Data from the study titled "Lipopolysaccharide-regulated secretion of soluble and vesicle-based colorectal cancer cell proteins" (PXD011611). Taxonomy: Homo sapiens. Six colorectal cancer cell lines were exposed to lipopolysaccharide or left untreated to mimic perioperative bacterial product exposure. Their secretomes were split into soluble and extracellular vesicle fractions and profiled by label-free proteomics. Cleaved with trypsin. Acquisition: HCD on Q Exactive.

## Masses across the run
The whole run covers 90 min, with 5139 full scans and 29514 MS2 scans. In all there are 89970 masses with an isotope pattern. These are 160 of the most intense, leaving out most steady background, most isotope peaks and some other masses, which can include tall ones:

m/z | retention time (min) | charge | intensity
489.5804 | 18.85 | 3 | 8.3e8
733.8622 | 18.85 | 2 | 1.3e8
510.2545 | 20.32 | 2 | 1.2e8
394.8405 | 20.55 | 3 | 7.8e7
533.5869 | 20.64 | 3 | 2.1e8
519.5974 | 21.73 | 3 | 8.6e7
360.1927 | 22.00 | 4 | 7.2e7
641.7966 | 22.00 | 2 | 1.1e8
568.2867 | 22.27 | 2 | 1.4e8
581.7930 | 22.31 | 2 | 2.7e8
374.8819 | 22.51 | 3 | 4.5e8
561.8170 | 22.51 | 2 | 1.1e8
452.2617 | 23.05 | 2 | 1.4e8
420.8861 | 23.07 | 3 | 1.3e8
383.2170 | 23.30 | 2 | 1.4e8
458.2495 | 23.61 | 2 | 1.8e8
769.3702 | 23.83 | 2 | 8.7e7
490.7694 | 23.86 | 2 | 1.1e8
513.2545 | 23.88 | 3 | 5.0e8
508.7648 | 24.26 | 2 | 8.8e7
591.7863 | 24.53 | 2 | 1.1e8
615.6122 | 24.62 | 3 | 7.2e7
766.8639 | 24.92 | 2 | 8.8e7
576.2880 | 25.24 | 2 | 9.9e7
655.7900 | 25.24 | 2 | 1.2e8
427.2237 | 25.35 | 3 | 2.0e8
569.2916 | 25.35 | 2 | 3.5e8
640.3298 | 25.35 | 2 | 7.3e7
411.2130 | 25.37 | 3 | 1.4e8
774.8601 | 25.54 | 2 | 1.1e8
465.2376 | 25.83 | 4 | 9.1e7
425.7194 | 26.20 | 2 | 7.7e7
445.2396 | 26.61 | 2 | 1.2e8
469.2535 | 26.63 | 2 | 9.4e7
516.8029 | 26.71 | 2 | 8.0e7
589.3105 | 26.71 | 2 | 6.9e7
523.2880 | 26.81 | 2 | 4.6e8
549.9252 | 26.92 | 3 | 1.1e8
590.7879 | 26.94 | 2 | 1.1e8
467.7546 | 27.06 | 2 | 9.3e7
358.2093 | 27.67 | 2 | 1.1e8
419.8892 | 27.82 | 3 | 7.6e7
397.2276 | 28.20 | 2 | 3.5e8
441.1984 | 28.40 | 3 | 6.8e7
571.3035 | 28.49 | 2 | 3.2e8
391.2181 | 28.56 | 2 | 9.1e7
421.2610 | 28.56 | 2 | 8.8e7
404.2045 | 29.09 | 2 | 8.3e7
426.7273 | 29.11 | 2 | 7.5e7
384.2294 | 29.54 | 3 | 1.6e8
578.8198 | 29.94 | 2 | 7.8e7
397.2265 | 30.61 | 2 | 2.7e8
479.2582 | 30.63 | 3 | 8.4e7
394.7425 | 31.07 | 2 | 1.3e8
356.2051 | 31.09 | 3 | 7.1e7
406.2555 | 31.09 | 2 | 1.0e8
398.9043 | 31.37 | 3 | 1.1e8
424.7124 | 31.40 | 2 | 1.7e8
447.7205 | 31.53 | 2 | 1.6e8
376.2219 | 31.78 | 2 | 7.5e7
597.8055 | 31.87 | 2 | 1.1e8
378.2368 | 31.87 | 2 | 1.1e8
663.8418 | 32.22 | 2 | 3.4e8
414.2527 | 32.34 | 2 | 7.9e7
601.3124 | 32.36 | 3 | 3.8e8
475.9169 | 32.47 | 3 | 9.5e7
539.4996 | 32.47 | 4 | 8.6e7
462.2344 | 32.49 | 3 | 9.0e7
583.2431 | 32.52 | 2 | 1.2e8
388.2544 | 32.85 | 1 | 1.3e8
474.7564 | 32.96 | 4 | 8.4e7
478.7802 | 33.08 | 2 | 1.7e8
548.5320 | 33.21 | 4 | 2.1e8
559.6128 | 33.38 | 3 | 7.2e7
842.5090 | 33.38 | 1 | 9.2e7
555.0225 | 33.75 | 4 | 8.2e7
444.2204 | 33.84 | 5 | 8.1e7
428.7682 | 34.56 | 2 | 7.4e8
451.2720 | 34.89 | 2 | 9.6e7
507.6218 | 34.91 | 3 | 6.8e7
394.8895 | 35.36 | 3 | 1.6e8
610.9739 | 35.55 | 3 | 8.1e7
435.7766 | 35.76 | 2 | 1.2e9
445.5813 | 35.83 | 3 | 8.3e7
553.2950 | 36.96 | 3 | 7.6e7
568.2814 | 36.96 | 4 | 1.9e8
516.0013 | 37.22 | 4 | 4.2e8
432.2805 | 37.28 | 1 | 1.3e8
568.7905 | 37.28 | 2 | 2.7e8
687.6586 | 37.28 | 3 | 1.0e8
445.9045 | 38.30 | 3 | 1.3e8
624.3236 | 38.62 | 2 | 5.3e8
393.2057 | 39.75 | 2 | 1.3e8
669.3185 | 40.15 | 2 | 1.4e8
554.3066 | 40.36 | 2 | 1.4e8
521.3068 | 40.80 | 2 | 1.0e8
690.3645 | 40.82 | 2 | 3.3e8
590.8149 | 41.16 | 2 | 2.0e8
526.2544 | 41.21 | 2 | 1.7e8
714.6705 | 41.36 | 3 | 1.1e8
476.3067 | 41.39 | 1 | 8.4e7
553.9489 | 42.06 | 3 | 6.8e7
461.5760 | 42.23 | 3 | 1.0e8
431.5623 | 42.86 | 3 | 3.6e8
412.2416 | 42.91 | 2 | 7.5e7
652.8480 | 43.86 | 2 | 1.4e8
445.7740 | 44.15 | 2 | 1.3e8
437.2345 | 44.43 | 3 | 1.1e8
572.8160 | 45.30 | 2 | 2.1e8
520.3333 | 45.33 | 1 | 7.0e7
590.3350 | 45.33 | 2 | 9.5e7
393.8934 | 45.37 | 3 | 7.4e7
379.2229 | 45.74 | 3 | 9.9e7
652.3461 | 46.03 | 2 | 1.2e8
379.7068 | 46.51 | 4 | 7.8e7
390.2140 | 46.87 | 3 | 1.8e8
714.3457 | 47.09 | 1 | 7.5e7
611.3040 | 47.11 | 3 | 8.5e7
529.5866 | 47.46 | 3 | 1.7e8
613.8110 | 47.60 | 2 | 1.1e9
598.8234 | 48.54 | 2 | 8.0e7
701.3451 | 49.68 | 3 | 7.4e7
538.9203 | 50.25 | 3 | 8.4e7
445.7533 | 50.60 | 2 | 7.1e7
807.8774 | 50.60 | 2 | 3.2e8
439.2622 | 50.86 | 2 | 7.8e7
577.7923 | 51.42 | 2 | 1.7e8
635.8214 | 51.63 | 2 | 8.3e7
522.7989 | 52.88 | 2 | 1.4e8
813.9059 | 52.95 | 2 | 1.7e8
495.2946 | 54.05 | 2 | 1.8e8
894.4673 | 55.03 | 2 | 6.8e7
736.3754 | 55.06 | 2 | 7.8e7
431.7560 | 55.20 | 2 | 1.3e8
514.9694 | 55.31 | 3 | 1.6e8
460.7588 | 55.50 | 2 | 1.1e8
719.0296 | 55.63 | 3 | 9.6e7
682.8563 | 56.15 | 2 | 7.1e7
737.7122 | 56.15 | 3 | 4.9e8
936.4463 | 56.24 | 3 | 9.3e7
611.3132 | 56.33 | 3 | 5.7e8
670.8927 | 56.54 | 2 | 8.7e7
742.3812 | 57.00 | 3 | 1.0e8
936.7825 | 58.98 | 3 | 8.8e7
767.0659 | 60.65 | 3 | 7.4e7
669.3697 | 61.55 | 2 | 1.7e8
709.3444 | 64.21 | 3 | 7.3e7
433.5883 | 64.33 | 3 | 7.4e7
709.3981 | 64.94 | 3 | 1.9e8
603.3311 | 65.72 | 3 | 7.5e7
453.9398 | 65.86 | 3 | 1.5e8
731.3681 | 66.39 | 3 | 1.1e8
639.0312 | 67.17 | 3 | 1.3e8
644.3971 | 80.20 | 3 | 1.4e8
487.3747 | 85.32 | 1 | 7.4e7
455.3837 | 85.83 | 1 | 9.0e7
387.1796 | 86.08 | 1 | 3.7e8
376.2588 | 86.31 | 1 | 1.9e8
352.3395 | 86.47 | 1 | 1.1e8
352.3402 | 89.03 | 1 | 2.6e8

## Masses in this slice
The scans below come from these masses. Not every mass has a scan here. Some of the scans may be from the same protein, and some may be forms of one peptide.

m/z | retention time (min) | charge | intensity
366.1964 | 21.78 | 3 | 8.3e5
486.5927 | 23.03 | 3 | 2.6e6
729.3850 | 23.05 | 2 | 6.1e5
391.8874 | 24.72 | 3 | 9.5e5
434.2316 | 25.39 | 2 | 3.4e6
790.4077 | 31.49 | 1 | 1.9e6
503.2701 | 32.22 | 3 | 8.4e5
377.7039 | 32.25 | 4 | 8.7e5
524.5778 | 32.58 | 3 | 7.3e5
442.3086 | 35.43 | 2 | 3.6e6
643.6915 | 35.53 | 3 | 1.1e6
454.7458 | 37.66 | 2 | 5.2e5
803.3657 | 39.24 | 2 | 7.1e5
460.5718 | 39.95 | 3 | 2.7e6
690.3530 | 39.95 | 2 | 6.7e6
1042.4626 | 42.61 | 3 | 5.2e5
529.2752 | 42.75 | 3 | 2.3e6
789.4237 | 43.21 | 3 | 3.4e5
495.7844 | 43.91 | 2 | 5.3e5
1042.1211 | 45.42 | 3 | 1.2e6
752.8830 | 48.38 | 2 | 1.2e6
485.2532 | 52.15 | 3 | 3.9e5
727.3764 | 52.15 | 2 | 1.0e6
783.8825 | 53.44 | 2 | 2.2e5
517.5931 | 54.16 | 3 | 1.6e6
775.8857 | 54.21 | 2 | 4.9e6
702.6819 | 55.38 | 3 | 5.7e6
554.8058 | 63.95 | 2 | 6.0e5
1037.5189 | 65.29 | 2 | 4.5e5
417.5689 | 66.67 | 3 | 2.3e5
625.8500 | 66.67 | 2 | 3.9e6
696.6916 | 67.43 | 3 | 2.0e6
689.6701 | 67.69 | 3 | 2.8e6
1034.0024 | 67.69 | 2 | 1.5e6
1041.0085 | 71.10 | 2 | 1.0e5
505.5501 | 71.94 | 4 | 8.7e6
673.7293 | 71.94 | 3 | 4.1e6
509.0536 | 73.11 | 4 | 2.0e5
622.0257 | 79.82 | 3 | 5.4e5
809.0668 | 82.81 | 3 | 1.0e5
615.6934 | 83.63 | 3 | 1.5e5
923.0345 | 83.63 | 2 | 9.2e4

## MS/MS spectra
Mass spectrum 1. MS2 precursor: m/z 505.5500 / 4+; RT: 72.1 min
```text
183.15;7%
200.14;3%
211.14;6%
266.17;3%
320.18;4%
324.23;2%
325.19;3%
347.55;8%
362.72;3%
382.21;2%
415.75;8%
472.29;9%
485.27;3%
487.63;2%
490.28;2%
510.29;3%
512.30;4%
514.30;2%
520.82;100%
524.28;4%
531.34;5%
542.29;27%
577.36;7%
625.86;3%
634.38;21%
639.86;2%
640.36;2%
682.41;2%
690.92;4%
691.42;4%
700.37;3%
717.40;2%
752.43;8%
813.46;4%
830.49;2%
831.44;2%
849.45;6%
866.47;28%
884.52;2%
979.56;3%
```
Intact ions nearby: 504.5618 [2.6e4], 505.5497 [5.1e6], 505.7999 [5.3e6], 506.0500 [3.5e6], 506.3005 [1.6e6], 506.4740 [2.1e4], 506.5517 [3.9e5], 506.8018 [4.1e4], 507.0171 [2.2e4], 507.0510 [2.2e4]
Best candidate: KEGGLGPLNIPLLADVTRR
Conf.: 99%
Annotation: 531.34 y(4); 266.17 y(4)²⁺; 717.40 y(6); 830.49 y(7); 415.75 y(7)²⁺; 472.29 y(8)²⁺; 520.82 y(9)²⁺; 347.55 y(9)³⁺; 577.36 y(10)²⁺; 634.38 y(11)²⁺; 690.92 y(12)²⁺; 512.30 y(14)³⁺; 485.27 b(5); 542.29 b(6); 320.18 b(7)²⁺; 752.43 b(8); 866.47 b(9); 979.56 b(10); 490.28 b(10)²⁺; 700.37 y(6)-NH3; 813.46 y(7)-NH3; 625.86 y(11)-NH3²⁺; 682.41 y(12)-NH3²⁺; 524.28 b(6)-H2O; 849.45 b(9)-NH3; 183.15 int. PL-CO; 211.14 int. PL; 324.23 int. IPL; 325.19 int. PLN; 382.21 int. GPLN; 510.29 int. PLLAD; 691.42 y(12)²⁺ M+1

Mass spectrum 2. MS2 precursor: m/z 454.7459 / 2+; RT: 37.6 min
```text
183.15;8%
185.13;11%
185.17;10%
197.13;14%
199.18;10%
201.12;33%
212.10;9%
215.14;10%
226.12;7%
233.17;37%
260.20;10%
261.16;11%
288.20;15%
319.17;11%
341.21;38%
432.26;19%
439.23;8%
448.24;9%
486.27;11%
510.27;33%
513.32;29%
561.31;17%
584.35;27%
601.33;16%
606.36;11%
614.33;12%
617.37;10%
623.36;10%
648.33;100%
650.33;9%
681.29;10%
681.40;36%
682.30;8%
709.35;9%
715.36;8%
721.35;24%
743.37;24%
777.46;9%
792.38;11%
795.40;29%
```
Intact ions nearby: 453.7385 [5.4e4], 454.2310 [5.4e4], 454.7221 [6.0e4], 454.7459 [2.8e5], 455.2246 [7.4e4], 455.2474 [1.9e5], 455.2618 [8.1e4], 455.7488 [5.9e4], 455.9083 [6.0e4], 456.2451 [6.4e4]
Best candidate: LFSELGSR
Conf.: 98%
Annotation: 319.17 y(3); 432.26 y(4); 561.31 y(5); 648.33 y(6); 795.40 y(7); 261.16 b(2); 233.17 a(2)

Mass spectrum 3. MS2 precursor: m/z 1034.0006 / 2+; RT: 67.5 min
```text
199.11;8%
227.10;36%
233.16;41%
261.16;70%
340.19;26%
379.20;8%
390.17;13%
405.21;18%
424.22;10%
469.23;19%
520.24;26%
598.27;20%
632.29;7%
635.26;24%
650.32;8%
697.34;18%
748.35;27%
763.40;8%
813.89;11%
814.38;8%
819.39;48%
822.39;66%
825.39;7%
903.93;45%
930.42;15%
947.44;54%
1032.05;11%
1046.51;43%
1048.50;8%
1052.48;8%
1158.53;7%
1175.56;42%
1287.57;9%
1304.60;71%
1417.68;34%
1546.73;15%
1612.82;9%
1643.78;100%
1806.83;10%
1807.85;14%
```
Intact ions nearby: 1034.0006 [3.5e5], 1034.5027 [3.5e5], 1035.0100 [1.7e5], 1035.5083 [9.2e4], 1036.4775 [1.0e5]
Best candidate: IFYPEIEEVQALDDTER
Conf.: 99%
Annotation: 405.21 y(3); 520.24 y(4); 635.26 y(5); 748.35 y(6); 819.39 y(7); 947.44 y(8); 1046.51 y(9); 1175.56 y(10); 1304.60 y(11); 1417.68 y(12); 1546.73 y(13); 1643.78 y(14); 822.39 y(14)²⁺; 1806.83 y(15); 903.93 y(15)²⁺; 261.16 b(2); 424.22 b(3); 650.32 b(5); 763.40 b(6); 930.42 y(8)-NH3; 1158.53 y(10)-NH3; 1287.57 y(11)-NH3; 233.16 a(2); 199.11 int. PE-CO; 227.10 int. PE; 340.19 int. PEI; 390.17 int. YPE; 469.23 int. PEIE; 598.27 int. PEIEE; 697.34 int. PEIEEV; 1807.85 y(15) M+1

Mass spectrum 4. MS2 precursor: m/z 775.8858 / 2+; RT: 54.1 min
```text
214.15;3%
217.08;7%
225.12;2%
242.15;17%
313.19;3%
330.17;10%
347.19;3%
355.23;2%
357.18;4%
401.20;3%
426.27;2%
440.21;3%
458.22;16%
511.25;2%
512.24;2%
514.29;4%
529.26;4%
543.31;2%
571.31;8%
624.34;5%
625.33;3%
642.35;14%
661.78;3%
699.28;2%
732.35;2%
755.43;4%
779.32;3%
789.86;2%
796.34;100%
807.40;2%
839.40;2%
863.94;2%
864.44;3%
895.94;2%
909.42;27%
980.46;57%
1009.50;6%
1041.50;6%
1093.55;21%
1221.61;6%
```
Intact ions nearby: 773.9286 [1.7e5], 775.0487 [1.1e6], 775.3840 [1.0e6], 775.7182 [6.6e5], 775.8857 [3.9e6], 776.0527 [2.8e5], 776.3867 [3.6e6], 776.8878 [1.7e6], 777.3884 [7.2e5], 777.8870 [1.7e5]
Best candidate: TDIQIALPSGC(+57.02)YGR
Conf.: 99%
Annotation: 699.28 y(6); 796.34 y(7); 909.42 y(8); 980.46 y(9); 1093.55 y(10); 1221.61 y(11); 217.08 b(2); 330.17 b(3); 458.22 b(4); 571.31 b(5); 642.35 b(6); 755.43 b(7); 779.32 y(7)-NH3; 440.21 b(4)-H2O; 624.34 b(6)-H2O; 543.31 a(5); 214.15 int. IQ-CO; 242.15 int. IQ; 313.19 int. QIA; 355.23 int. IQI; 357.18 int. DIQ; 426.27 int. IQIA

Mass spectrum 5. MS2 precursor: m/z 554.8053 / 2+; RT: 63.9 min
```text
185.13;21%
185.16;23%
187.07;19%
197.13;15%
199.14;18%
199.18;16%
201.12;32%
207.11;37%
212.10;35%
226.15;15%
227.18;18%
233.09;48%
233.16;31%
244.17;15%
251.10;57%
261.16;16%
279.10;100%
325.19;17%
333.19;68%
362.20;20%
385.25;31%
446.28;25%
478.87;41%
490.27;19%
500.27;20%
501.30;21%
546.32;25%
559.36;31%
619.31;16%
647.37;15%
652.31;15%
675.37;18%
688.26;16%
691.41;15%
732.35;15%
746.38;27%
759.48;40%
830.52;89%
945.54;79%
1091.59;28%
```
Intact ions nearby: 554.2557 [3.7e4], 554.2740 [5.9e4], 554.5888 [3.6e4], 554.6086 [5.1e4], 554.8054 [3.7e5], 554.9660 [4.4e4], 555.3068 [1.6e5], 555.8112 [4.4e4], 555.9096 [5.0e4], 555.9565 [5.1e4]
Best candidate: YDASILLWK
Conf.: 99%
Annotation: 333.19 y(2); 446.28 y(3); 559.36 y(4); 759.48 y(6); 830.52 y(7); 945.54 y(8); 279.10 b(2); 251.10 a(2); 187.07 int. DA; 199.18 int. IL-CO; 201.12 int. SI; 227.18 int. IL

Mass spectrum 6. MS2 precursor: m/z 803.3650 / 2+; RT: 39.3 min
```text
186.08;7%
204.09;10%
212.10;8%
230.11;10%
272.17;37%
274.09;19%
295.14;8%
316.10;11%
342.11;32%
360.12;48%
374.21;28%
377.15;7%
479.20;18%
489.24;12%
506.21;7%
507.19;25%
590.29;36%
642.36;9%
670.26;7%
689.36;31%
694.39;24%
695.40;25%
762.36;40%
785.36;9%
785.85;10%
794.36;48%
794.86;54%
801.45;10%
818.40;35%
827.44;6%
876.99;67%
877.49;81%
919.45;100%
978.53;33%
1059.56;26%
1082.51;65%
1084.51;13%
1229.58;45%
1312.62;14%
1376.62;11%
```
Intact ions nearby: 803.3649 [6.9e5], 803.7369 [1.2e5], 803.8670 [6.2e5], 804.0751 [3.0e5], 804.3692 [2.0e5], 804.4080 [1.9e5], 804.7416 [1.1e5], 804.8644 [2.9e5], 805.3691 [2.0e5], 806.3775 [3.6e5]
Best candidate: QTM(+15.99)FYTEVTDAQR
Conf.: 99%
Annotation: 374.21 y(3); 489.24 y(4); 590.29 y(5); 689.36 y(6); 818.40 y(7); 919.45 y(8); 1082.51 y(9); 1229.58 y(10); 1376.62 y(11); 230.11 b(2); 377.15 b(3); 1312.62 y(11)-CH4SO; 212.10 b(2)-H2O; 360.12 b(3)-NH3; 506.21 b(4)-H2O; 507.19 b(4)-NH3; 670.26 b(5)-NH3; 794.36 parent-H2O²⁺; 794.86 parent-H2O²⁺ M+1

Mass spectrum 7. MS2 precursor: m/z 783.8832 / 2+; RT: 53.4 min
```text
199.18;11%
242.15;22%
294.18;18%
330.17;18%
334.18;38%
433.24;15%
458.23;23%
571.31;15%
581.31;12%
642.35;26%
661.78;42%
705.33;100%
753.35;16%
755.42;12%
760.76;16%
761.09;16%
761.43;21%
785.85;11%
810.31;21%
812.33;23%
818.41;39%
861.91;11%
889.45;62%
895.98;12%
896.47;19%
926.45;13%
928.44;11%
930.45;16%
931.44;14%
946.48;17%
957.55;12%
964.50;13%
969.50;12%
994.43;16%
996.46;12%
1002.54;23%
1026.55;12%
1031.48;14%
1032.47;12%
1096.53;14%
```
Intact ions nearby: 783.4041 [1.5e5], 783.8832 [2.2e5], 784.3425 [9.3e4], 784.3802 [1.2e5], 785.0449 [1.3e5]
Best candidate: TDIQIALP(+15.99)SGC(+57.02)YGR
Conf.: 35%
Annotation: 812.33 y(7); 996.46 y(9); 330.17 b(3); 458.23 b(4); 571.31 b(5); 642.35 b(6); 755.42 b(7)

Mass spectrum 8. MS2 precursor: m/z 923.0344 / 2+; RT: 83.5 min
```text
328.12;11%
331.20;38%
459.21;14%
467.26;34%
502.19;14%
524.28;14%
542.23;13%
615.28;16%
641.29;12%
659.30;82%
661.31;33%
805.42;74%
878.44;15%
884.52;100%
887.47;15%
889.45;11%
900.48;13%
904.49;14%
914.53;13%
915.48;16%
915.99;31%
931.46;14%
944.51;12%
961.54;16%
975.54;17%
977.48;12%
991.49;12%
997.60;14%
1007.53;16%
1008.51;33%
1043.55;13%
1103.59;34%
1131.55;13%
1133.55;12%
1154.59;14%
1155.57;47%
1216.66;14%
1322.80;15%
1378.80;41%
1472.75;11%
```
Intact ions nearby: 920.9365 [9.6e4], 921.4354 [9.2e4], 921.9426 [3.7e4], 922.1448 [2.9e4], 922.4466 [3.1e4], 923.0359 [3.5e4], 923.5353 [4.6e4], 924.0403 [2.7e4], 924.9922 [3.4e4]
Best candidate: KE(-18.01)GGLGPLNIPLLADVTR
Conf.: 30%
Annotation: 884.52 y(8); 997.60 y(9); 1378.80 y(13); 467.26 b(5); 524.28 b(6); 961.54 b(10); 944.51 b(10)-NH3; 914.53 parent-NH3²⁺

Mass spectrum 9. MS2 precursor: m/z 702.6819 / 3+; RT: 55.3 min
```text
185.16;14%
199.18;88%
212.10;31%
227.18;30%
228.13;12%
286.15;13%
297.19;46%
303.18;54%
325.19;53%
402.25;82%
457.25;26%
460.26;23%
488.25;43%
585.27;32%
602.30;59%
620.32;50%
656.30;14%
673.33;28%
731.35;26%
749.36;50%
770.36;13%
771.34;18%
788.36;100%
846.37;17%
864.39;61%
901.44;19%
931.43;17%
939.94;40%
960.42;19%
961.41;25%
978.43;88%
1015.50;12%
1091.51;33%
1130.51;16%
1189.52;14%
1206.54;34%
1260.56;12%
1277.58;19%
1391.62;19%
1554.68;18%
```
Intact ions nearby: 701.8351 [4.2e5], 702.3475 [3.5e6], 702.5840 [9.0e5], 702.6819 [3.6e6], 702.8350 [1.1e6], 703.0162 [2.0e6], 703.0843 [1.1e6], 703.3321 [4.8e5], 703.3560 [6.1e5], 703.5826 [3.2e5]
Best candidate: IIPGGIYDADLNDEW(+31.99)VQR
Conf.: 90%
Annotation: 303.18 y(2); 402.25 y(3); 620.32 y(4); 749.36 y(5); 864.39 y(6); 978.43 y(7); 1091.51 y(8); 1206.54 y(9); 1277.58 y(10); 227.18 b(2); 1015.50 b(10); 286.15 y(2)-NH3; 731.35 y(5)-H2O; 846.37 y(6)-H2O; 960.42 y(7)-H2O; 961.41 y(7)-NH3; 1260.56 y(10)-NH3; 931.43 y(16)-H2O²⁺; 199.18 a(2); 212.10 int. PGG; 228.13 int. LN; 325.19 int. IPGG; 488.25 int. PGGIY

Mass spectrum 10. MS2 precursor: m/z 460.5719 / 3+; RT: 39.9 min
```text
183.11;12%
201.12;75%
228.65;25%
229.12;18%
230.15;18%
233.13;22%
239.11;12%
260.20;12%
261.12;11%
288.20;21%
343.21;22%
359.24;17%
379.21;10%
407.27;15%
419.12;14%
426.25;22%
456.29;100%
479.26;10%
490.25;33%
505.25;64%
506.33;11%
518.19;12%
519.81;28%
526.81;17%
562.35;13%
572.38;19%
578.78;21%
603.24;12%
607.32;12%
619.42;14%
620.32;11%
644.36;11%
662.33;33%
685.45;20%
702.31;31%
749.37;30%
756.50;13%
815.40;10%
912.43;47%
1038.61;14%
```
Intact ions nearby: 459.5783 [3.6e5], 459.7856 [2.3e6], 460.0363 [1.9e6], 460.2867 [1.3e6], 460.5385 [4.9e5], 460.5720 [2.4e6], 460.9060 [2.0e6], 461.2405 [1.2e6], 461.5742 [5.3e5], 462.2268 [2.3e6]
Best candidate: THSSNSM(+15.99)LVFLK
Conf.: 90%
Annotation: 260.20 y(2); 407.27 y(3); 506.33 y(4); 619.42 y(5); 239.11 b(2)

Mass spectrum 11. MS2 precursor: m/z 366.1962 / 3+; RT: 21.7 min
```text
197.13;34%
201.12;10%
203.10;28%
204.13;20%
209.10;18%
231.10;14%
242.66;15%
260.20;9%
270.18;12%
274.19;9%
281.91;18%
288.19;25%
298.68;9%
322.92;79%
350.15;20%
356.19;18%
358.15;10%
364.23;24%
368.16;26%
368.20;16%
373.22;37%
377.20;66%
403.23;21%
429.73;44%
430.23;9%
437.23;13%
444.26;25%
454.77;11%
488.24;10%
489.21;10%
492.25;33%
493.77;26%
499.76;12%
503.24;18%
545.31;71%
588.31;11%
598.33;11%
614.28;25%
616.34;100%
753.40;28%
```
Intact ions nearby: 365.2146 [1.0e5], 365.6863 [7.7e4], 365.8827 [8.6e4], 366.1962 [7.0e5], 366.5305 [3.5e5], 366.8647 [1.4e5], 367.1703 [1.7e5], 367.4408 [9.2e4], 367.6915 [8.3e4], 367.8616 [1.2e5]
Best candidate: LSE(+14.02)HATAPTR
Conf.: 90%
Annotation: 373.22 y(3); 444.26 y(4); 545.31 y(5); 616.34 y(6); 753.40 y(7); 377.20 y(7)²⁺; 492.25 y(9)²⁺; 201.12 b(2); 356.19 y(3)-NH3; 598.33 y(6)-H2O; 368.20 y(7)-H2O²⁺; 203.10 int. SE(+14.02)-CO; 209.10 int. HA; 231.10 int. SE(+14.02); 350.15 int. SE(+14.02)H-H2O; 368.16 int. SE(+14.02)H

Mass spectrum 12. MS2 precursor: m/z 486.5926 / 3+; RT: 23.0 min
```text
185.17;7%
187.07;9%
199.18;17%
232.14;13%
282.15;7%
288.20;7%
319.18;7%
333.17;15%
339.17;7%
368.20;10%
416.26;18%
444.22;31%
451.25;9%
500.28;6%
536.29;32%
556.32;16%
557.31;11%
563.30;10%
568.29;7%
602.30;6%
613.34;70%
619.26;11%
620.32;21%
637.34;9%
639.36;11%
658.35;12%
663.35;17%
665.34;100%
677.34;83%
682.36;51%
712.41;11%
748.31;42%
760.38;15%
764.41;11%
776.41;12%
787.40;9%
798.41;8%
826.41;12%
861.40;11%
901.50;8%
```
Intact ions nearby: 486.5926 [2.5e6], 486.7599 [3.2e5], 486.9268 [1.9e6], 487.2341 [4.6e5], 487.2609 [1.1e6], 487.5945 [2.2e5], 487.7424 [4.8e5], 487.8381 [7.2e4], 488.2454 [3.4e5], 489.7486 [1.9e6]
Best candidate: R(+0.98)ARPAEVGGM(+15.99)QLR
Conf.: 85%
Annotation: 288.20 y(2); 416.26 y(3); 563.30 y(4); 282.15 y(4)²⁺; 620.32 y(5); 677.34 y(6); 339.17 y(6)²⁺; 776.41 y(7); 682.36 b(6); 556.32 y(5)-CH4SO; 613.34 y(6)-CH4SO; 712.41 y(7)-CH4SO; 444.22 y(8)-H2O²⁺; 368.20 b(3)-NH3; 536.29 b(5)-NH3; 665.34 b(6)-NH3; 333.17 b(6)-NH3²⁺; 764.41 b(7)-NH3

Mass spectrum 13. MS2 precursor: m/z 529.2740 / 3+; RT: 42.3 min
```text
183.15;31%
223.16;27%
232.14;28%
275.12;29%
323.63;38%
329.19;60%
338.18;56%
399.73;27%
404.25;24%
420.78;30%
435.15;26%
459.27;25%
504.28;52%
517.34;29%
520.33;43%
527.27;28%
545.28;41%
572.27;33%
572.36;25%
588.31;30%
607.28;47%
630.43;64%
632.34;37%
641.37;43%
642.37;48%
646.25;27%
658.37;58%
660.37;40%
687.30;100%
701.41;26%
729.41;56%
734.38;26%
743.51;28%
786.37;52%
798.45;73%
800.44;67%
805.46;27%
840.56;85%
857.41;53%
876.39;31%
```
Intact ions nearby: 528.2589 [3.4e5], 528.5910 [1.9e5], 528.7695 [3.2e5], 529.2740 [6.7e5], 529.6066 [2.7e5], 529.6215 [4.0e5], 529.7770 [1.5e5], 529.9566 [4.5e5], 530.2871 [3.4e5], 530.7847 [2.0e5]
Best candidate: RFPGSLAAVDQDGPR
Conf.: 99%
Annotation: 329.19 y(3); 572.27 y(5); 687.30 y(6); 786.37 y(7); 857.41 y(8); 545.28 b(5); 658.37 b(6); 729.41 b(7); 800.44 b(8); 527.27 b(5)-H2O; 701.41 a(7)

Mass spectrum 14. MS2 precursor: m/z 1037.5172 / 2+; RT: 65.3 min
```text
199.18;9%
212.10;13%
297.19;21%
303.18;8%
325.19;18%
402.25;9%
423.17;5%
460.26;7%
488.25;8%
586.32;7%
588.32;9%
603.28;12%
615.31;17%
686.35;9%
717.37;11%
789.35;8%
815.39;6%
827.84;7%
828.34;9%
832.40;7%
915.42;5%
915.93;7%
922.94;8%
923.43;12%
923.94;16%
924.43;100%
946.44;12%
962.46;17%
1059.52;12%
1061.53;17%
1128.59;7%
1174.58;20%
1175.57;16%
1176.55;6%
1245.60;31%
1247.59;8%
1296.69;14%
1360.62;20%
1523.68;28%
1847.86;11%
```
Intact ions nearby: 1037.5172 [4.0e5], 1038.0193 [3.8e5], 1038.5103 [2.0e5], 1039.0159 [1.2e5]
Relative to scan 9, the neutral mass is about 32.00 Da lighter. Shared peaks include that scan's y(2) and y(3). Moved by the same mass: scan 9's y(4) to 588.32, y(5) to 717.37, y(7) to 946.44, y(8) to 1059.52.
Best candidate: IIPGGIYDADLNDEWVQR
Conf.: 99%
Annotation: 303.18 y(2); 402.25 y(3); 588.32 y(4); 717.37 y(5); 832.40 y(6); 946.44 y(7); 1059.52 y(8); 1360.62 y(11); 1523.68 y(12); 1847.86 y(16); 924.43 y(16)²⁺; 1128.59 b(11); 915.42 y(16)-H2O²⁺; 915.93 y(16)-NH3²⁺; 199.18 a(2); 212.10 int. PGG; 325.19 int. IPGG; 488.25 int. PGGIY; 603.28 int. PGGIYD

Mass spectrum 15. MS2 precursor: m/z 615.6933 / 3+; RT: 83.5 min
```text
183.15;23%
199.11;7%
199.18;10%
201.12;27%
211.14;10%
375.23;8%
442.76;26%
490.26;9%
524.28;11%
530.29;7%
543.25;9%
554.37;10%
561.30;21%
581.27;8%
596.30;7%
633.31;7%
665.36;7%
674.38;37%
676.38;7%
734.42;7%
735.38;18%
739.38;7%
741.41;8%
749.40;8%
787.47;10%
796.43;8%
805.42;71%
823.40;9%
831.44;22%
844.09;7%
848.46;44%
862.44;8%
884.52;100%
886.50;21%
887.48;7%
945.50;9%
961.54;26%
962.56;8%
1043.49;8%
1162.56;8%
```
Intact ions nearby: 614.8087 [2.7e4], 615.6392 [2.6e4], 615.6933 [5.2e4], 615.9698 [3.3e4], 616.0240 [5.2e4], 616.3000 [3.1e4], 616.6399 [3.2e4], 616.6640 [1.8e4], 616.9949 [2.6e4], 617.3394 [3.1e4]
Best candidate: KE(-18.01)GGLGPLNIPLLADVTR
Conf.: 80%
Annotation: 375.23 y(3); 490.26 y(4); 561.30 y(5); 674.38 y(6); 787.47 y(7); 884.52 y(8); 442.76 y(8)²⁺; 524.28 b(6); 734.42 b(8); 848.46 b(9); 961.54 b(10); 831.44 b(9)-NH3; 183.15 int. PL-CO; 201.12 int. VT; 211.14 int. PL

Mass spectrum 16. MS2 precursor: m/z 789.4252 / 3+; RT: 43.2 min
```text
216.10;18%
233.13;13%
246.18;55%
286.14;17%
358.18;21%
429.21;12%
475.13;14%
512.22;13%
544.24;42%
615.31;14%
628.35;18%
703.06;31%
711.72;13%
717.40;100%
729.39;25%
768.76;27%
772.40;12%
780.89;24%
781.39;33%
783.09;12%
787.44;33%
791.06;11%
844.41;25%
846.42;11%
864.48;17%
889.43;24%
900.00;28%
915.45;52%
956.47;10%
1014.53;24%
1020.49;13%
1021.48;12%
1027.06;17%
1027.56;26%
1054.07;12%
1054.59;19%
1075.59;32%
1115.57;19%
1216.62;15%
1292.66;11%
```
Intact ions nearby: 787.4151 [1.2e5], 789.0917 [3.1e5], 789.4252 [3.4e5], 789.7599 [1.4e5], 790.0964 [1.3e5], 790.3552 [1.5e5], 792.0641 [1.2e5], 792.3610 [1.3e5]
Best candidate: QSPPRAALRPAVSSSDQQSLIR with an M+2 precursor
Conf.: 25%
Alternatives: Q(+0.98)SPPRAALRPAVSSSDQQSLIR with an M+1 precursor (15%); QSPPRAALRPAVSSSDQ(+0.98)QSLIR with an M+1 precursor (10%); QSPPRAALRPAVSSSDQQ(+0.98)SLIR with an M+1 precursor (10%)
A deamidated peptide is hard to tell from a heavier isotope of the unmodified one.
Annotation, assuming the first: 772.40 y(14)²⁺; 864.48 y(16)²⁺; 900.00 y(17)²⁺; 216.10 b(2); 783.09 parent-NH3³⁺

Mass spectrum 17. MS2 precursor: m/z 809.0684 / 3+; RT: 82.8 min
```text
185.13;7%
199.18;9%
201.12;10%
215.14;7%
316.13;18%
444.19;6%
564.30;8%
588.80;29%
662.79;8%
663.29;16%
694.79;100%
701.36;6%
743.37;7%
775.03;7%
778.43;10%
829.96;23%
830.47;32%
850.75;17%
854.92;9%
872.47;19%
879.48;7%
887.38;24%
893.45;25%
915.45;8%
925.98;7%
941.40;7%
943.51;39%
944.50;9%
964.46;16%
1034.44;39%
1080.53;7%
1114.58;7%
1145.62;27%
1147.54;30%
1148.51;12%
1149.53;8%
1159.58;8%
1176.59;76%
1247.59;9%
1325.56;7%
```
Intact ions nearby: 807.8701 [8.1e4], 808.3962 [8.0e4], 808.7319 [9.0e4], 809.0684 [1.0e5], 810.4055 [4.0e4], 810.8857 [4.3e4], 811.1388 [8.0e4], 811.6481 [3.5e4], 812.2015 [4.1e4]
Best candidate: no reliable match

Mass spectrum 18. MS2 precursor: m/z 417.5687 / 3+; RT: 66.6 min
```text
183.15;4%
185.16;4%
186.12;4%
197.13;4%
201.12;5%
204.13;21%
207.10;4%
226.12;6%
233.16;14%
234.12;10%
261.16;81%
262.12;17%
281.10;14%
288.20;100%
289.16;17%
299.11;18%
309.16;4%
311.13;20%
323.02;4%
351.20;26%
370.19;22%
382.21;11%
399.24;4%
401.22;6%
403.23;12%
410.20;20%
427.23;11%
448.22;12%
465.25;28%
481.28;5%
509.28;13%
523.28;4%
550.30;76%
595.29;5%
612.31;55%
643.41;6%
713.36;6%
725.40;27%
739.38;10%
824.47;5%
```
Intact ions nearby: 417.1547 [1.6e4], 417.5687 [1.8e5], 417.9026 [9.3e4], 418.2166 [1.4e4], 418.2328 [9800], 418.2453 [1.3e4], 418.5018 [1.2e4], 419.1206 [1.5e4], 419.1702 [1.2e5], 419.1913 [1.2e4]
Best candidate: GNVGVVLFNFGK
Conf.: 98%
Annotation: 204.13 y(2); 351.20 y(3); 465.25 y(4); 612.31 y(5); 725.40 y(6); 824.47 y(7); 427.23 b(5); 186.12 y(2)-H2O; 448.22 y(4)-NH3; 595.29 y(5)-NH3; 311.13 b(4)-NH3; 410.20 b(5)-NH3; 509.28 b(6)-NH3; 399.24 a(5)

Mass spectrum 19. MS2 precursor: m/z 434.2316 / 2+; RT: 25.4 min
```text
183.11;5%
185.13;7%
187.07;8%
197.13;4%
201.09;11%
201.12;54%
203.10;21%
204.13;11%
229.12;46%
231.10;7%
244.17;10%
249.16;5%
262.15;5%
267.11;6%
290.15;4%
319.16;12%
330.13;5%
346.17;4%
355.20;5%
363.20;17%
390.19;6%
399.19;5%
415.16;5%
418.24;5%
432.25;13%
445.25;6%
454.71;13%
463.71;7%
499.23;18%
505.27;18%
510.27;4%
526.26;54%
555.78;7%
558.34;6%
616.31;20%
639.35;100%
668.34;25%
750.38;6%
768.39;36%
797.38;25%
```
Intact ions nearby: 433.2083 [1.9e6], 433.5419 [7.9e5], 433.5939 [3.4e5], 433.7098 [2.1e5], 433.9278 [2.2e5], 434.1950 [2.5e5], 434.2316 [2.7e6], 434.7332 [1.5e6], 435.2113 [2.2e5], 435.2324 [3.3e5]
Best candidate: VEIYTSR
Conf.: 99%
Annotation: 262.15 y(2); 363.20 y(3); 526.26 y(4); 639.35 y(5); 768.39 y(6); 229.12 b(2); 346.17 y(3)-NH3; 750.38 y(6)-H2O; 201.12 a(2)

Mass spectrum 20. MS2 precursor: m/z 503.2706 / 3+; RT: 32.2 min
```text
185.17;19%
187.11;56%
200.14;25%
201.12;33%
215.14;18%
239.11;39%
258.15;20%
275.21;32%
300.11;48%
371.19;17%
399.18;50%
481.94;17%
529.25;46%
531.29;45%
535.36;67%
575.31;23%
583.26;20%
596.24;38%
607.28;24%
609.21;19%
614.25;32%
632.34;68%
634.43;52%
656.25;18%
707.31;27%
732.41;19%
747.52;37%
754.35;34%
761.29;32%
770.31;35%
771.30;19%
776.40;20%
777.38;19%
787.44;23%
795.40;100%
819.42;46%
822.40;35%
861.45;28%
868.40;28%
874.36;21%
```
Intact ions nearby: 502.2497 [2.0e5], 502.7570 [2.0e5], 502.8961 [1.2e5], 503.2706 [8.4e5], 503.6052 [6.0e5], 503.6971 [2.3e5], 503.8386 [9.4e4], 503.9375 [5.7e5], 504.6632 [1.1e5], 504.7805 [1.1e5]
Relative to scan 10, the neutral mass is about 128.10 Da heavier. The peaks in common include scan 10's b(2). Shifted by that mass: that scan's y(3) to 535.36 (y(4) here), y(4) to 634.43 (y(5) here), y(5) to 747.52 (y(6) here).
Best candidate: THSSNSM(+15.99)LVFLKK
Conf.: 99%
Annotation: 275.21 y(2); 535.36 y(4); 634.43 y(5); 747.52 y(6); 239.11 b(2); 614.25 b(6); 761.29 b(7); 596.24 b(6)-H2O; 481.94 parent-CH4SO³⁺

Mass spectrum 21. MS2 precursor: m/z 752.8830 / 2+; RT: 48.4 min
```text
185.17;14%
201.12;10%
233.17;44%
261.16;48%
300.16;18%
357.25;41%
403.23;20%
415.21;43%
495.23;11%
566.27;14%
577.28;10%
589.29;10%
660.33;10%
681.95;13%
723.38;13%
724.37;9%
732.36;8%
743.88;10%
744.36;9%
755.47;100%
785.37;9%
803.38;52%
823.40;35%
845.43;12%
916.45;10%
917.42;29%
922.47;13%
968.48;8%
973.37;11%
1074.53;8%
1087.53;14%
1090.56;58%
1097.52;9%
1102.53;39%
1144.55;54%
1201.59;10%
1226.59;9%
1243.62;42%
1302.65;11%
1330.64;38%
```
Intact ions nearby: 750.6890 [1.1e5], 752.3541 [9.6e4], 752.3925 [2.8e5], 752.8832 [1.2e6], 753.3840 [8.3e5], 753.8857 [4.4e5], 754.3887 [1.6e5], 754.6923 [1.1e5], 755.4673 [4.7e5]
Best candidate: (-17.03)-QFRPAVYAGEVER
Conf.: 99%
Annotation: 403.23 y(3); 589.29 y(5); 660.33 y(6); 823.40 y(7); 922.47 y(8); 1090.56 y(10); 415.21 b(3); 845.43 b(7); 1102.53 b(10); 1201.59 b(11); 1330.64 b(12); 495.23 b(4)-NH3; 566.27 b(5)-NH3; 1074.53 a(10); 1302.65 a(12); 743.88 parent-H2O²⁺; 744.36 parent-NH3²⁺
Probably mixed in: IFVGGLNPEATEEK/2 at m/z 752.39, with 261.16 b(2); 577.28 y(5); 803.38 y(7); 917.42 y(8); 1087.53 y(10); 1144.55 y(11); 1243.62 y(12)

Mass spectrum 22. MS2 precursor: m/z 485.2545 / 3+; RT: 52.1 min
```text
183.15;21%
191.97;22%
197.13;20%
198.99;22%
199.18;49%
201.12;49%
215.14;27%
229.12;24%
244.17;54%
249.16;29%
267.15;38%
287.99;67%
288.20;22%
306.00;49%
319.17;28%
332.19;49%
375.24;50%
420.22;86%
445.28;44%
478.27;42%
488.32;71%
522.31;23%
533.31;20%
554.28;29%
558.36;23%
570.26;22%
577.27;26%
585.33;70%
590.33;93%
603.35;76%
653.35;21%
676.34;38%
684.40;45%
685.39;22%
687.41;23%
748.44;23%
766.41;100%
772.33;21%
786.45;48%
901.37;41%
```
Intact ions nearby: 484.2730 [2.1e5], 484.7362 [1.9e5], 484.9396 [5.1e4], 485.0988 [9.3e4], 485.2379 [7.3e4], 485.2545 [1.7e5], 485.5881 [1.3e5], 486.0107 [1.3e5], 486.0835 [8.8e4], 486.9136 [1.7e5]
Best candidate: VATYWSGVGLTGSR
Conf.: 90%
Annotation: 319.17 y(3); 420.22 y(4); 533.31 y(5); 590.33 y(6); 244.17 a(3)

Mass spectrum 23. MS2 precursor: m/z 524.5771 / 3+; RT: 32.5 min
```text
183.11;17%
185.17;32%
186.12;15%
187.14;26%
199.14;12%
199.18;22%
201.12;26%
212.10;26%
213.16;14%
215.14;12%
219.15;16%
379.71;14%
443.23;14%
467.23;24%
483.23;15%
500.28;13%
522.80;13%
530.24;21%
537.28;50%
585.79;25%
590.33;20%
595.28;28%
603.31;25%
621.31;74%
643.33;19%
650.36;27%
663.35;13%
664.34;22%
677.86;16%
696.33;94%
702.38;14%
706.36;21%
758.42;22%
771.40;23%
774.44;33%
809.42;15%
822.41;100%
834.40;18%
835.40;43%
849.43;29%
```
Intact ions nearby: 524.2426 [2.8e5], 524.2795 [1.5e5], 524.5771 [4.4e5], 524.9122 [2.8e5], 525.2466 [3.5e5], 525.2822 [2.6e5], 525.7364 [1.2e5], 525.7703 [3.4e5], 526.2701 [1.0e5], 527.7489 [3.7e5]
Best candidate: VVEQM(+15.99)C(+57.02)ITQYER
Conf.: 90%
Annotation: 467.23 y(3); 595.28 y(4); 696.33 y(5); 809.42 y(6); 199.14 b(2)

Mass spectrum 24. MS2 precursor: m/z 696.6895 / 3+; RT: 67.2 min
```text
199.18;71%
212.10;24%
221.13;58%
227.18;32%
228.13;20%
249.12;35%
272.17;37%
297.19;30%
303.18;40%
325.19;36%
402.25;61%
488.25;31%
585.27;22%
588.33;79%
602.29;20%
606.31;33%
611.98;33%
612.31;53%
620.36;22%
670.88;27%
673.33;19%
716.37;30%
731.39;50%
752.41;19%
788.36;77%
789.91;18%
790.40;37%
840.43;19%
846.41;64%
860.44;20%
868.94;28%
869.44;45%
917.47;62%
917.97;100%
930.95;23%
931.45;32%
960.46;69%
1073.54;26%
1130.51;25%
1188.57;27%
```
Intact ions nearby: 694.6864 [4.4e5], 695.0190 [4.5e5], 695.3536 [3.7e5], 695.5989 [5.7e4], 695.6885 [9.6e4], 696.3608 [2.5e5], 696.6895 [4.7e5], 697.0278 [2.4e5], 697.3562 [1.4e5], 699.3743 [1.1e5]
Against scan 14, this peptide measures about 14.03 Da heavier. The peaks in common include scan 14's y(2), y(3) and y(4). Shifted by that mass: scan 14's y(5) to 731.39, y(7) to 960.46, y(8) to 1073.54.
Best candidate: IIPGGIYDADLNDE(+14.02)WVQR
Conf.: 90%
Annotation: 303.18 y(2); 402.25 y(3); 588.33 y(4); 731.39 y(5); 846.41 y(6); 960.46 y(7); 1073.54 y(8); 1188.57 y(9); 227.18 b(2); 199.18 a(2); 212.10 int. PGG; 228.13 int. GGI; 325.19 int. IPGG; 488.25 int. PGGIY

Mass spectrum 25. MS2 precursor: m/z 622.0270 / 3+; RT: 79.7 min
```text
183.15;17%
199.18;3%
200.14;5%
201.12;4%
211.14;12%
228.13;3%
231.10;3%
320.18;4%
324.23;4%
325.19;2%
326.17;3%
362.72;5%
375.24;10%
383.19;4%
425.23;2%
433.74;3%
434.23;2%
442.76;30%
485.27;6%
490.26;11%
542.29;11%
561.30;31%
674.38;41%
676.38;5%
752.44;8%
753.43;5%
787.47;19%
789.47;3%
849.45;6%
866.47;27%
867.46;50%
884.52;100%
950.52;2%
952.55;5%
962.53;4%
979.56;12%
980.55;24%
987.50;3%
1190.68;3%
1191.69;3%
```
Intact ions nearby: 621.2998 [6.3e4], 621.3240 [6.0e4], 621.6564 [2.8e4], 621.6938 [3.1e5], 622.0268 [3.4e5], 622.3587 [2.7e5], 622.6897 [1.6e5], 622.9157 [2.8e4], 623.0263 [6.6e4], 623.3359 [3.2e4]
Against scan 1, this peptide measures about 155.11 Da lighter. The peaks in common include that scan's b(5), b(6), b(7)²⁺ and b(8).
Best candidate: KEGGLGPLN(+0.98)IPLLADVTR
Conf.: 60%
Alternatives: KEGGLGPLNIPLLADVTR with an M+1 precursor (35%)
A deamidated peptide is hard to tell from a heavier isotope of the unmodified one.
Annotation, assuming the first: 375.24 y(3); 490.26 y(4); 561.30 y(5); 674.38 y(6); 787.47 y(7); 884.52 y(8); 442.76 y(8)²⁺; 485.27 b(5); 542.29 b(6); 320.18 b(7)²⁺; 752.44 b(8); 867.46 b(9); 434.23 b(9)²⁺; 980.55 b(10); 1190.68 b(12); 849.45 b(9)-H2O; 962.53 b(10)-H2O; 952.55 a(10); 183.15 int. PL-CO; 201.12 int. VT; 211.14 int. PL; 228.13 int. GGL; 324.23 int. IPL; 325.19 int. GLGP; 326.17 int. PLN(+0.98); 383.19 int. GPLN(+0.98)

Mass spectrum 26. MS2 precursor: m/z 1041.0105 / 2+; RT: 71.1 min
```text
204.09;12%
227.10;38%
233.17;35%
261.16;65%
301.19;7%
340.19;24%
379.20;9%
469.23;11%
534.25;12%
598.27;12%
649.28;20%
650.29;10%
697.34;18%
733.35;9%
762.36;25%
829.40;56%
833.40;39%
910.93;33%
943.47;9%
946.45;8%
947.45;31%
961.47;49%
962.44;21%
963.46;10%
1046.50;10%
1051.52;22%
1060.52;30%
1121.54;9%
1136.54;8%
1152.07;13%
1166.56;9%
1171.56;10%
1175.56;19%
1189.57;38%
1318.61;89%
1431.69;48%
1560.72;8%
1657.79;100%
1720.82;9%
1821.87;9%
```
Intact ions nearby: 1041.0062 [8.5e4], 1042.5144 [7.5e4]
Relative to scan 3, the neutral mass is about 14.02 Da heavier. Recurring here: scan 3's b(2). Moved by the same mass: scan 3's y(4) to 534.25, y(5) to 649.28, y(6) to 762.36, y(7) to 833.40, y(8) to 961.47.
Best candidate: IFYPEIEEVQALDDTE(+14.02)R
Conf.: 75%
Alternatives: IFYPEIEEVQALDD(+14.02)TER (10%)
Positional isomers that this scan does not fully resolve.
Annotation, assuming the first: 534.25 y(4); 649.28 y(5); 762.36 y(6); 833.40 y(7); 961.47 y(8); 1060.52 y(9); 1189.57 y(10); 1318.61 y(11); 1431.69 y(12); 1560.72 y(13); 1657.79 y(14); 829.40 y(14)²⁺; 910.93 y(15)²⁺; 261.16 b(2); 1171.56 y(10)-H2O; 233.17 a(2); 227.10 int. PE; 340.19 int. PEI; 469.23 int. PEIE; 598.27 int. PEIEE; 697.34 int. PEIEEV

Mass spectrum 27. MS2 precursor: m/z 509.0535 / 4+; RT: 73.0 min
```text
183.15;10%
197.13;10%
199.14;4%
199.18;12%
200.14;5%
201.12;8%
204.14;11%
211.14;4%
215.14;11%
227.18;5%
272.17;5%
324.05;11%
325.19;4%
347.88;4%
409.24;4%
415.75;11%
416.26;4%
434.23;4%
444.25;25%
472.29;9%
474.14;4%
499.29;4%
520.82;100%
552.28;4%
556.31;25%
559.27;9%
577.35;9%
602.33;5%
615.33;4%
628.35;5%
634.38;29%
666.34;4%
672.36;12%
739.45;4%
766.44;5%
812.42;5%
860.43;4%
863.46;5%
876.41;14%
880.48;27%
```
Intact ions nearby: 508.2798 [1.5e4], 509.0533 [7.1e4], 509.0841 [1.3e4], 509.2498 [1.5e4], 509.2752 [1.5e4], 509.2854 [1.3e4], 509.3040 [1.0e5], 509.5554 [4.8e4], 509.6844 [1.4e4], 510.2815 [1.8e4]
Best candidate: KE(+14.02)GGLGPLNIPLLADVTRR
Conf.: 35%
Annotation: 415.75 y(7)²⁺; 472.29 y(8)²⁺; 520.82 y(9)²⁺; 577.35 y(10)²⁺; 634.38 y(11)²⁺; 739.45 y(13)²⁺; 499.29 b(5); 556.31 b(6); 766.44 b(8); 880.48 b(9); 628.35 y(5)-H2O; 863.46 b(9)-NH3; 183.15 int. PL-CO; 199.18 int. LL-CO; 201.12 int. VT; 211.14 int. PL; 227.18 int. LL; 325.19 int. PLN

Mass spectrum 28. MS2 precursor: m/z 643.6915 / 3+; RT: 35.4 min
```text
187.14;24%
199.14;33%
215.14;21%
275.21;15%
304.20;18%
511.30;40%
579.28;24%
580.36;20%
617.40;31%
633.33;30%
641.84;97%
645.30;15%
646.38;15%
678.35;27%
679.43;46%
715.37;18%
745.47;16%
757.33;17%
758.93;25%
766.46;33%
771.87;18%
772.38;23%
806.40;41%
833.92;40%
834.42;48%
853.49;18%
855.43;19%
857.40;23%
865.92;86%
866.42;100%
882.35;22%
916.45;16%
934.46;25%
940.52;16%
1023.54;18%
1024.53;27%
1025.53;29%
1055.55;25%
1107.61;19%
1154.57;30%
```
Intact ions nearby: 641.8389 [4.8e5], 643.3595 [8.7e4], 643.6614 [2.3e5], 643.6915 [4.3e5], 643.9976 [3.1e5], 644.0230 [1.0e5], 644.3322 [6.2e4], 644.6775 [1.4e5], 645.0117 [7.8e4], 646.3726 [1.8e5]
Best candidate: AALRPAVSSSDQQ(+0.98)SLIRK with an M+1 precursor
Conf.: 55%
Alternatives: AALRPAVSSSDQ(+0.98)QSLIRK with an M+1 precursor (15%)
Annotation, assuming the first: 580.36 b(6); 679.43 b(7); 766.46 b(8); 853.49 b(9); 940.52 b(10); 1055.55 b(11)

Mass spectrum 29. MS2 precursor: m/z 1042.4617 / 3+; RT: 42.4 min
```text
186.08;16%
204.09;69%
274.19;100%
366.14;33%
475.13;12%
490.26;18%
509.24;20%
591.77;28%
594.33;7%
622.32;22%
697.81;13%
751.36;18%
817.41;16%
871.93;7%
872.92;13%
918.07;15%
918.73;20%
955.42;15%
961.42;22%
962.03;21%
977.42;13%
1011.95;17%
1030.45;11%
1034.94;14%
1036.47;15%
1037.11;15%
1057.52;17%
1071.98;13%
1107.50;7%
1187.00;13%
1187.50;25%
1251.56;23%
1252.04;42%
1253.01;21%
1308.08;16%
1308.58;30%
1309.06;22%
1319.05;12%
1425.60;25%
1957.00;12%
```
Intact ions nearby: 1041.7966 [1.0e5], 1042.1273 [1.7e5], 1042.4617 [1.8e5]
Best candidate: LEEHLEC(+57.02)AC(+57.02)ATTSLN(+0.98)PDYREEDTDVR with an M+1 precursor
Conf.: 50%
Alternatives: LEEHLEC(+57.02)AC(+57.02)ATTSLNPDYREEDTDVR with an M+2 precursor (35%)
A deamidated peptide is hard to tell from a heavier isotope of the unmodified one.
Annotation, assuming the first: 274.19 y(2); 490.26 y(4); 591.77 y(9)²⁺; 697.81 y(11)²⁺; 1071.98 y(18)²⁺; 1107.50 y(19)²⁺; 1187.50 y(20)²⁺; 1252.04 y(21)²⁺; 1308.58 y(22)²⁺; 961.42 y(24)³⁺; 509.24 b(4); 622.32 b(5); 751.36 b(6); 1187.00 b(20)-H2O²⁺; 1251.56 b(21)-H2O²⁺; 1309.06 b(22)-H2O²⁺; 594.33 a(5)

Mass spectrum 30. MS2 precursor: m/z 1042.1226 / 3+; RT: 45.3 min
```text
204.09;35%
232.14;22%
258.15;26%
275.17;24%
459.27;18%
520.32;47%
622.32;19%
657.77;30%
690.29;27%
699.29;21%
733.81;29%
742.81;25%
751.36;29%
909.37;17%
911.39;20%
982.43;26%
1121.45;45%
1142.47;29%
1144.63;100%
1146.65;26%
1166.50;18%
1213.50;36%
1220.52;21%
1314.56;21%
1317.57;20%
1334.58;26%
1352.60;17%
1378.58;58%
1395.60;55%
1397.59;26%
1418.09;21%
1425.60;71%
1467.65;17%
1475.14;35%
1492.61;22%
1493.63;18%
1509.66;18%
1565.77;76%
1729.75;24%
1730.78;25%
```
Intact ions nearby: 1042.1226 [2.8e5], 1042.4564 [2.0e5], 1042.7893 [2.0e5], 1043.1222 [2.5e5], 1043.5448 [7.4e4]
Best candidate: LEEHLEC(+57.02)AC(+57.02)ATTSLNPDYREEDTDVR(+0.98)
Conf.: 40%
Annotation: 275.17 y(2); 1395.60 y(11); 1509.66 y(12); 622.32 b(5); 751.36 b(6); 911.39 b(7); 982.43 b(8); 1142.47 b(9); 1213.50 b(10); 1314.56 b(11); 657.77 b(11)²⁺; 1729.75 b(15); 1317.57 b(22)²⁺; 1425.60 b(24)²⁺; 1475.14 b(25)²⁺; 258.15 y(2)-NH3; 1166.50 y(9)-NH3; 1378.58 y(11)-NH3; 1492.61 y(12)-NH3; 1397.59 b(12)-H2O; 699.29 b(12)-H2O²⁺; 742.81 b(13)-H2O²⁺

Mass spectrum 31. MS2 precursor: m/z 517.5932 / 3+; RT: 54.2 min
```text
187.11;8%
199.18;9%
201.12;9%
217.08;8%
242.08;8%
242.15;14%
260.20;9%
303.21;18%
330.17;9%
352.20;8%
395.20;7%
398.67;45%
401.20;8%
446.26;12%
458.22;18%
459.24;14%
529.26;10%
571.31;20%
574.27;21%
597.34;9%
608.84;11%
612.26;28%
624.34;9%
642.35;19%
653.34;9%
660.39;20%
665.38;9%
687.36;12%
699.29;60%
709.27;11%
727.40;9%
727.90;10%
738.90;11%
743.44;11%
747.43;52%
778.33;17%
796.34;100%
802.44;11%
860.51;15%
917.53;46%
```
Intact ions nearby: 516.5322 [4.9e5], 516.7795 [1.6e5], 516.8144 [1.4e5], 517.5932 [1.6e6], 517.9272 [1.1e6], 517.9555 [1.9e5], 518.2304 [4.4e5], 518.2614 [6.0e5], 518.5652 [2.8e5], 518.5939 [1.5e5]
The same neutral mass as scan 4, in a different charge state and at about the same time. Shared peaks include that scan's b(2), b(3), b(4), b(5), b(6), y(6) and y(7).
Best candidate: TDIQIALPSGC(+57.02)YGR
Conf.: 99%
Annotation: 395.20 y(3); 612.26 y(5); 699.29 y(6); 796.34 y(7); 398.67 y(7)²⁺; 217.08 b(2); 330.17 b(3); 458.22 b(4); 571.31 b(5); 642.35 b(6); 778.33 y(7)-H2O; 624.34 b(6)-H2O; 242.15 int. IQ

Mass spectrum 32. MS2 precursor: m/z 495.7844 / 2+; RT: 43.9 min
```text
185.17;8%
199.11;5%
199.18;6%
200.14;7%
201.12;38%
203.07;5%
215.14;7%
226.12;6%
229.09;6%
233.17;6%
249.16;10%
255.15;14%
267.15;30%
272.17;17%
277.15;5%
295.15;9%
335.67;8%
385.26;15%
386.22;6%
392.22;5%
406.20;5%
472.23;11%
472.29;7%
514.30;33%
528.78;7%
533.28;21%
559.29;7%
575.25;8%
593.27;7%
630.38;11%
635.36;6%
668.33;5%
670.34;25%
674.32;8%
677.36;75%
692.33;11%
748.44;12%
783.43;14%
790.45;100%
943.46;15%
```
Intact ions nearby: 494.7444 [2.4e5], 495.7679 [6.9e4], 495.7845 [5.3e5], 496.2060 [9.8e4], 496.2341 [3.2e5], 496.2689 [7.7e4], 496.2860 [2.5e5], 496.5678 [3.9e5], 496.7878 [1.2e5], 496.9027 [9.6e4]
Best candidate: TVIYEIPR
Conf.: 99%
Annotation: 272.17 y(2); 385.26 y(3); 514.30 y(4); 677.36 y(5); 790.45 y(6); 201.12 b(2); 255.15 y(2)-NH3; 249.16 int. IY-CO; 277.15 int. IY; 406.20 int. IYE

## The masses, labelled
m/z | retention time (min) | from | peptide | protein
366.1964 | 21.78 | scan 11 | LSE(+14.02)HATAPTR | DUT
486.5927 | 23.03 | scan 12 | R(+0.98)ARPAEVGGM(+15.99)QLR | DUT
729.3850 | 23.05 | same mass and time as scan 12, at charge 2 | R(+0.98)ARPAEVGGM(+15.99)QLR | DUT
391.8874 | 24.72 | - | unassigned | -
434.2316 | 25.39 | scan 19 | VEIYTSR | MPZL2
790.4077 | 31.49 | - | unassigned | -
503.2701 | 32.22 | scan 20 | THSSNSM(+15.99)LVFLKK | KIAA0319L
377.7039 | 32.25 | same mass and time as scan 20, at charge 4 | THSSNSM(+15.99)LVFLKK | KIAA0319L
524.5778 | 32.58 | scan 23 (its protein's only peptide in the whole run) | VVEQM(+15.99)C(+57.02)ITQYER | PRNP (rests on one peptide)
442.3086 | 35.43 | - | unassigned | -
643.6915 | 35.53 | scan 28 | AALRPAVSSSDQQ(+0.98)SLIRK with an M+1 precursor (uncertain) | KIAA0319L, if the peptide is right
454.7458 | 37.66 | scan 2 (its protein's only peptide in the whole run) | LFSELGSR | FAM3A (rests on one peptide)
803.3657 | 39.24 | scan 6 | QTM(+15.99)FYTEVTDAQR | NUDT14
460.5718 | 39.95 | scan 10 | THSSNSM(+15.99)LVFLK | KIAA0319L
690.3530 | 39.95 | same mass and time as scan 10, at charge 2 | THSSNSM(+15.99)LVFLK | KIAA0319L
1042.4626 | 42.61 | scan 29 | LEEHLEC(+57.02)AC(+57.02)ATTSLN(+0.98)PDYREEDTDVR with an M+1 precursor (uncertain) | a variant or close relative of PDGFA
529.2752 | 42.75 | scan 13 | RFPGSLAAVDQDGPR | NUDT14
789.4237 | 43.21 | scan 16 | QSPPRAALRPAVSSSDQQSLIR with an M+2 precursor (only a guess) | KIAA0319L, if the peptide is right
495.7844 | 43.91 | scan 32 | TVIYEIPR | PDGFA
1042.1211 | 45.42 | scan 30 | LEEHLEC(+57.02)AC(+57.02)ATTSLNPDYREEDTDVR(+0.98) (only a guess) | a variant or close relative of PDGFA, if the peptide is right
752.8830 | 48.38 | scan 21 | (-17.03)-QFRPAVYAGEVER | NUDT14
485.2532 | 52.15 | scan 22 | VATYWSGVGLTGSR | NUDT14
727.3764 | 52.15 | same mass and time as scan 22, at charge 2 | VATYWSGVGLTGSR | NUDT14
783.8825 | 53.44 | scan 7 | TDIQIALP(+15.99)SGC(+57.02)YGR (only a guess) | DUT, if the peptide is right
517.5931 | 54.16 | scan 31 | TDIQIALPSGC(+57.02)YGR | DUT
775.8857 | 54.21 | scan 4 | TDIQIALPSGC(+57.02)YGR | DUT
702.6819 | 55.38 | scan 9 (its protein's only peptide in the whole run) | IIPGGIYDADLNDEW(+31.99)VQR | CST4 (rests on one peptide)
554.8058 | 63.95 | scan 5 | YDASILLWK | MPZL2
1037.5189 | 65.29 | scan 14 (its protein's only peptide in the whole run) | IIPGGIYDADLNDEWVQR | CST4 (rests on one peptide)
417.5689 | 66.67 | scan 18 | GNVGVVLFNFGK | DUT
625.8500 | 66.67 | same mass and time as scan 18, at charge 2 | GNVGVVLFNFGK | DUT
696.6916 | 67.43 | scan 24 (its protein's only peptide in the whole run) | IIPGGIYDADLNDE(+14.02)WVQR | CST4 (rests on one peptide)
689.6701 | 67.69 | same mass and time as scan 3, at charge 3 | IFYPEIEEVQALDDTER | DUT
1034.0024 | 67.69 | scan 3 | IFYPEIEEVQALDDTER | DUT
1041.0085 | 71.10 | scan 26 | IFYPEIEEVQALDDTE(+14.02)R (site uncertain) | DUT
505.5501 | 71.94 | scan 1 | KEGGLGPLNIPLLADVTRR | PRDX2
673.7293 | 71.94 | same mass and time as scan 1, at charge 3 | KEGGLGPLNIPLLADVTRR | PRDX2
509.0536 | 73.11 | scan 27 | KE(+14.02)GGLGPLNIPLLADVTRR (only a guess) | PRDX2, if the peptide is right
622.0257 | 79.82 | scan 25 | KEGGLGPLN(+0.98)IPLLADVTR (uncertain) | PRDX2
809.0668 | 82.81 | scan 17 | unassigned | -
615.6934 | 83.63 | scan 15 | KE(-18.01)GGLGPLNIPLLADVTR (uncertain) | PRDX2, if the peptide is right
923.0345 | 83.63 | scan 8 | KE(-18.01)GGLGPLNIPLLADVTR (only a guess) | PRDX2, if the peptide is right

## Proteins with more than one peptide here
- Scans 1 and 25: 2 peptides of Peroxiredoxin-2 (PRDX2, P32119). These scans cover residues 92-110 of its 198 residues. Scans 8, 15 and 27 may belong here too.
- Scans 3, 4, 11, 12, 18, 26 and 31: 5 peptides of Deoxyuridine 5'-triphosphate nucleotidohydrolase, mitochondrial (DUT, P33316). These scans cover residues 103-115, 119-128, 156-169, 195-206 and 225-241 of its 252 residues. Scan 7 may belong here too.
- Scans 5 and 19: 2 peptides of Myelin protein zero-like protein 2 (MPZL2, O60487). These scans cover residues 27-33 and 104-112 of its 215 residues.
- Scans 6, 13, 21 and 22: 4 peptides of Uridine diphosphate glucose pyrophosphatase NUDT14 (NUDT14, O95848). These scans cover residues 60-87 and 139-165 of its 222 residues.
- Scans 10 and 20: 2 peptides of Dyslexia-associated protein KIAA0319-like protein (KIAA0319L, Q8IZA0). These scans cover residues 121-133 of its 1049 residues. Scans 16 and 28 may belong here too.
- Scans 29 and 32: 2 peptides of Platelet-derived growth factor subunit A (PDGFA, P04085) or of its close relatives. Scan 30 may belong here too.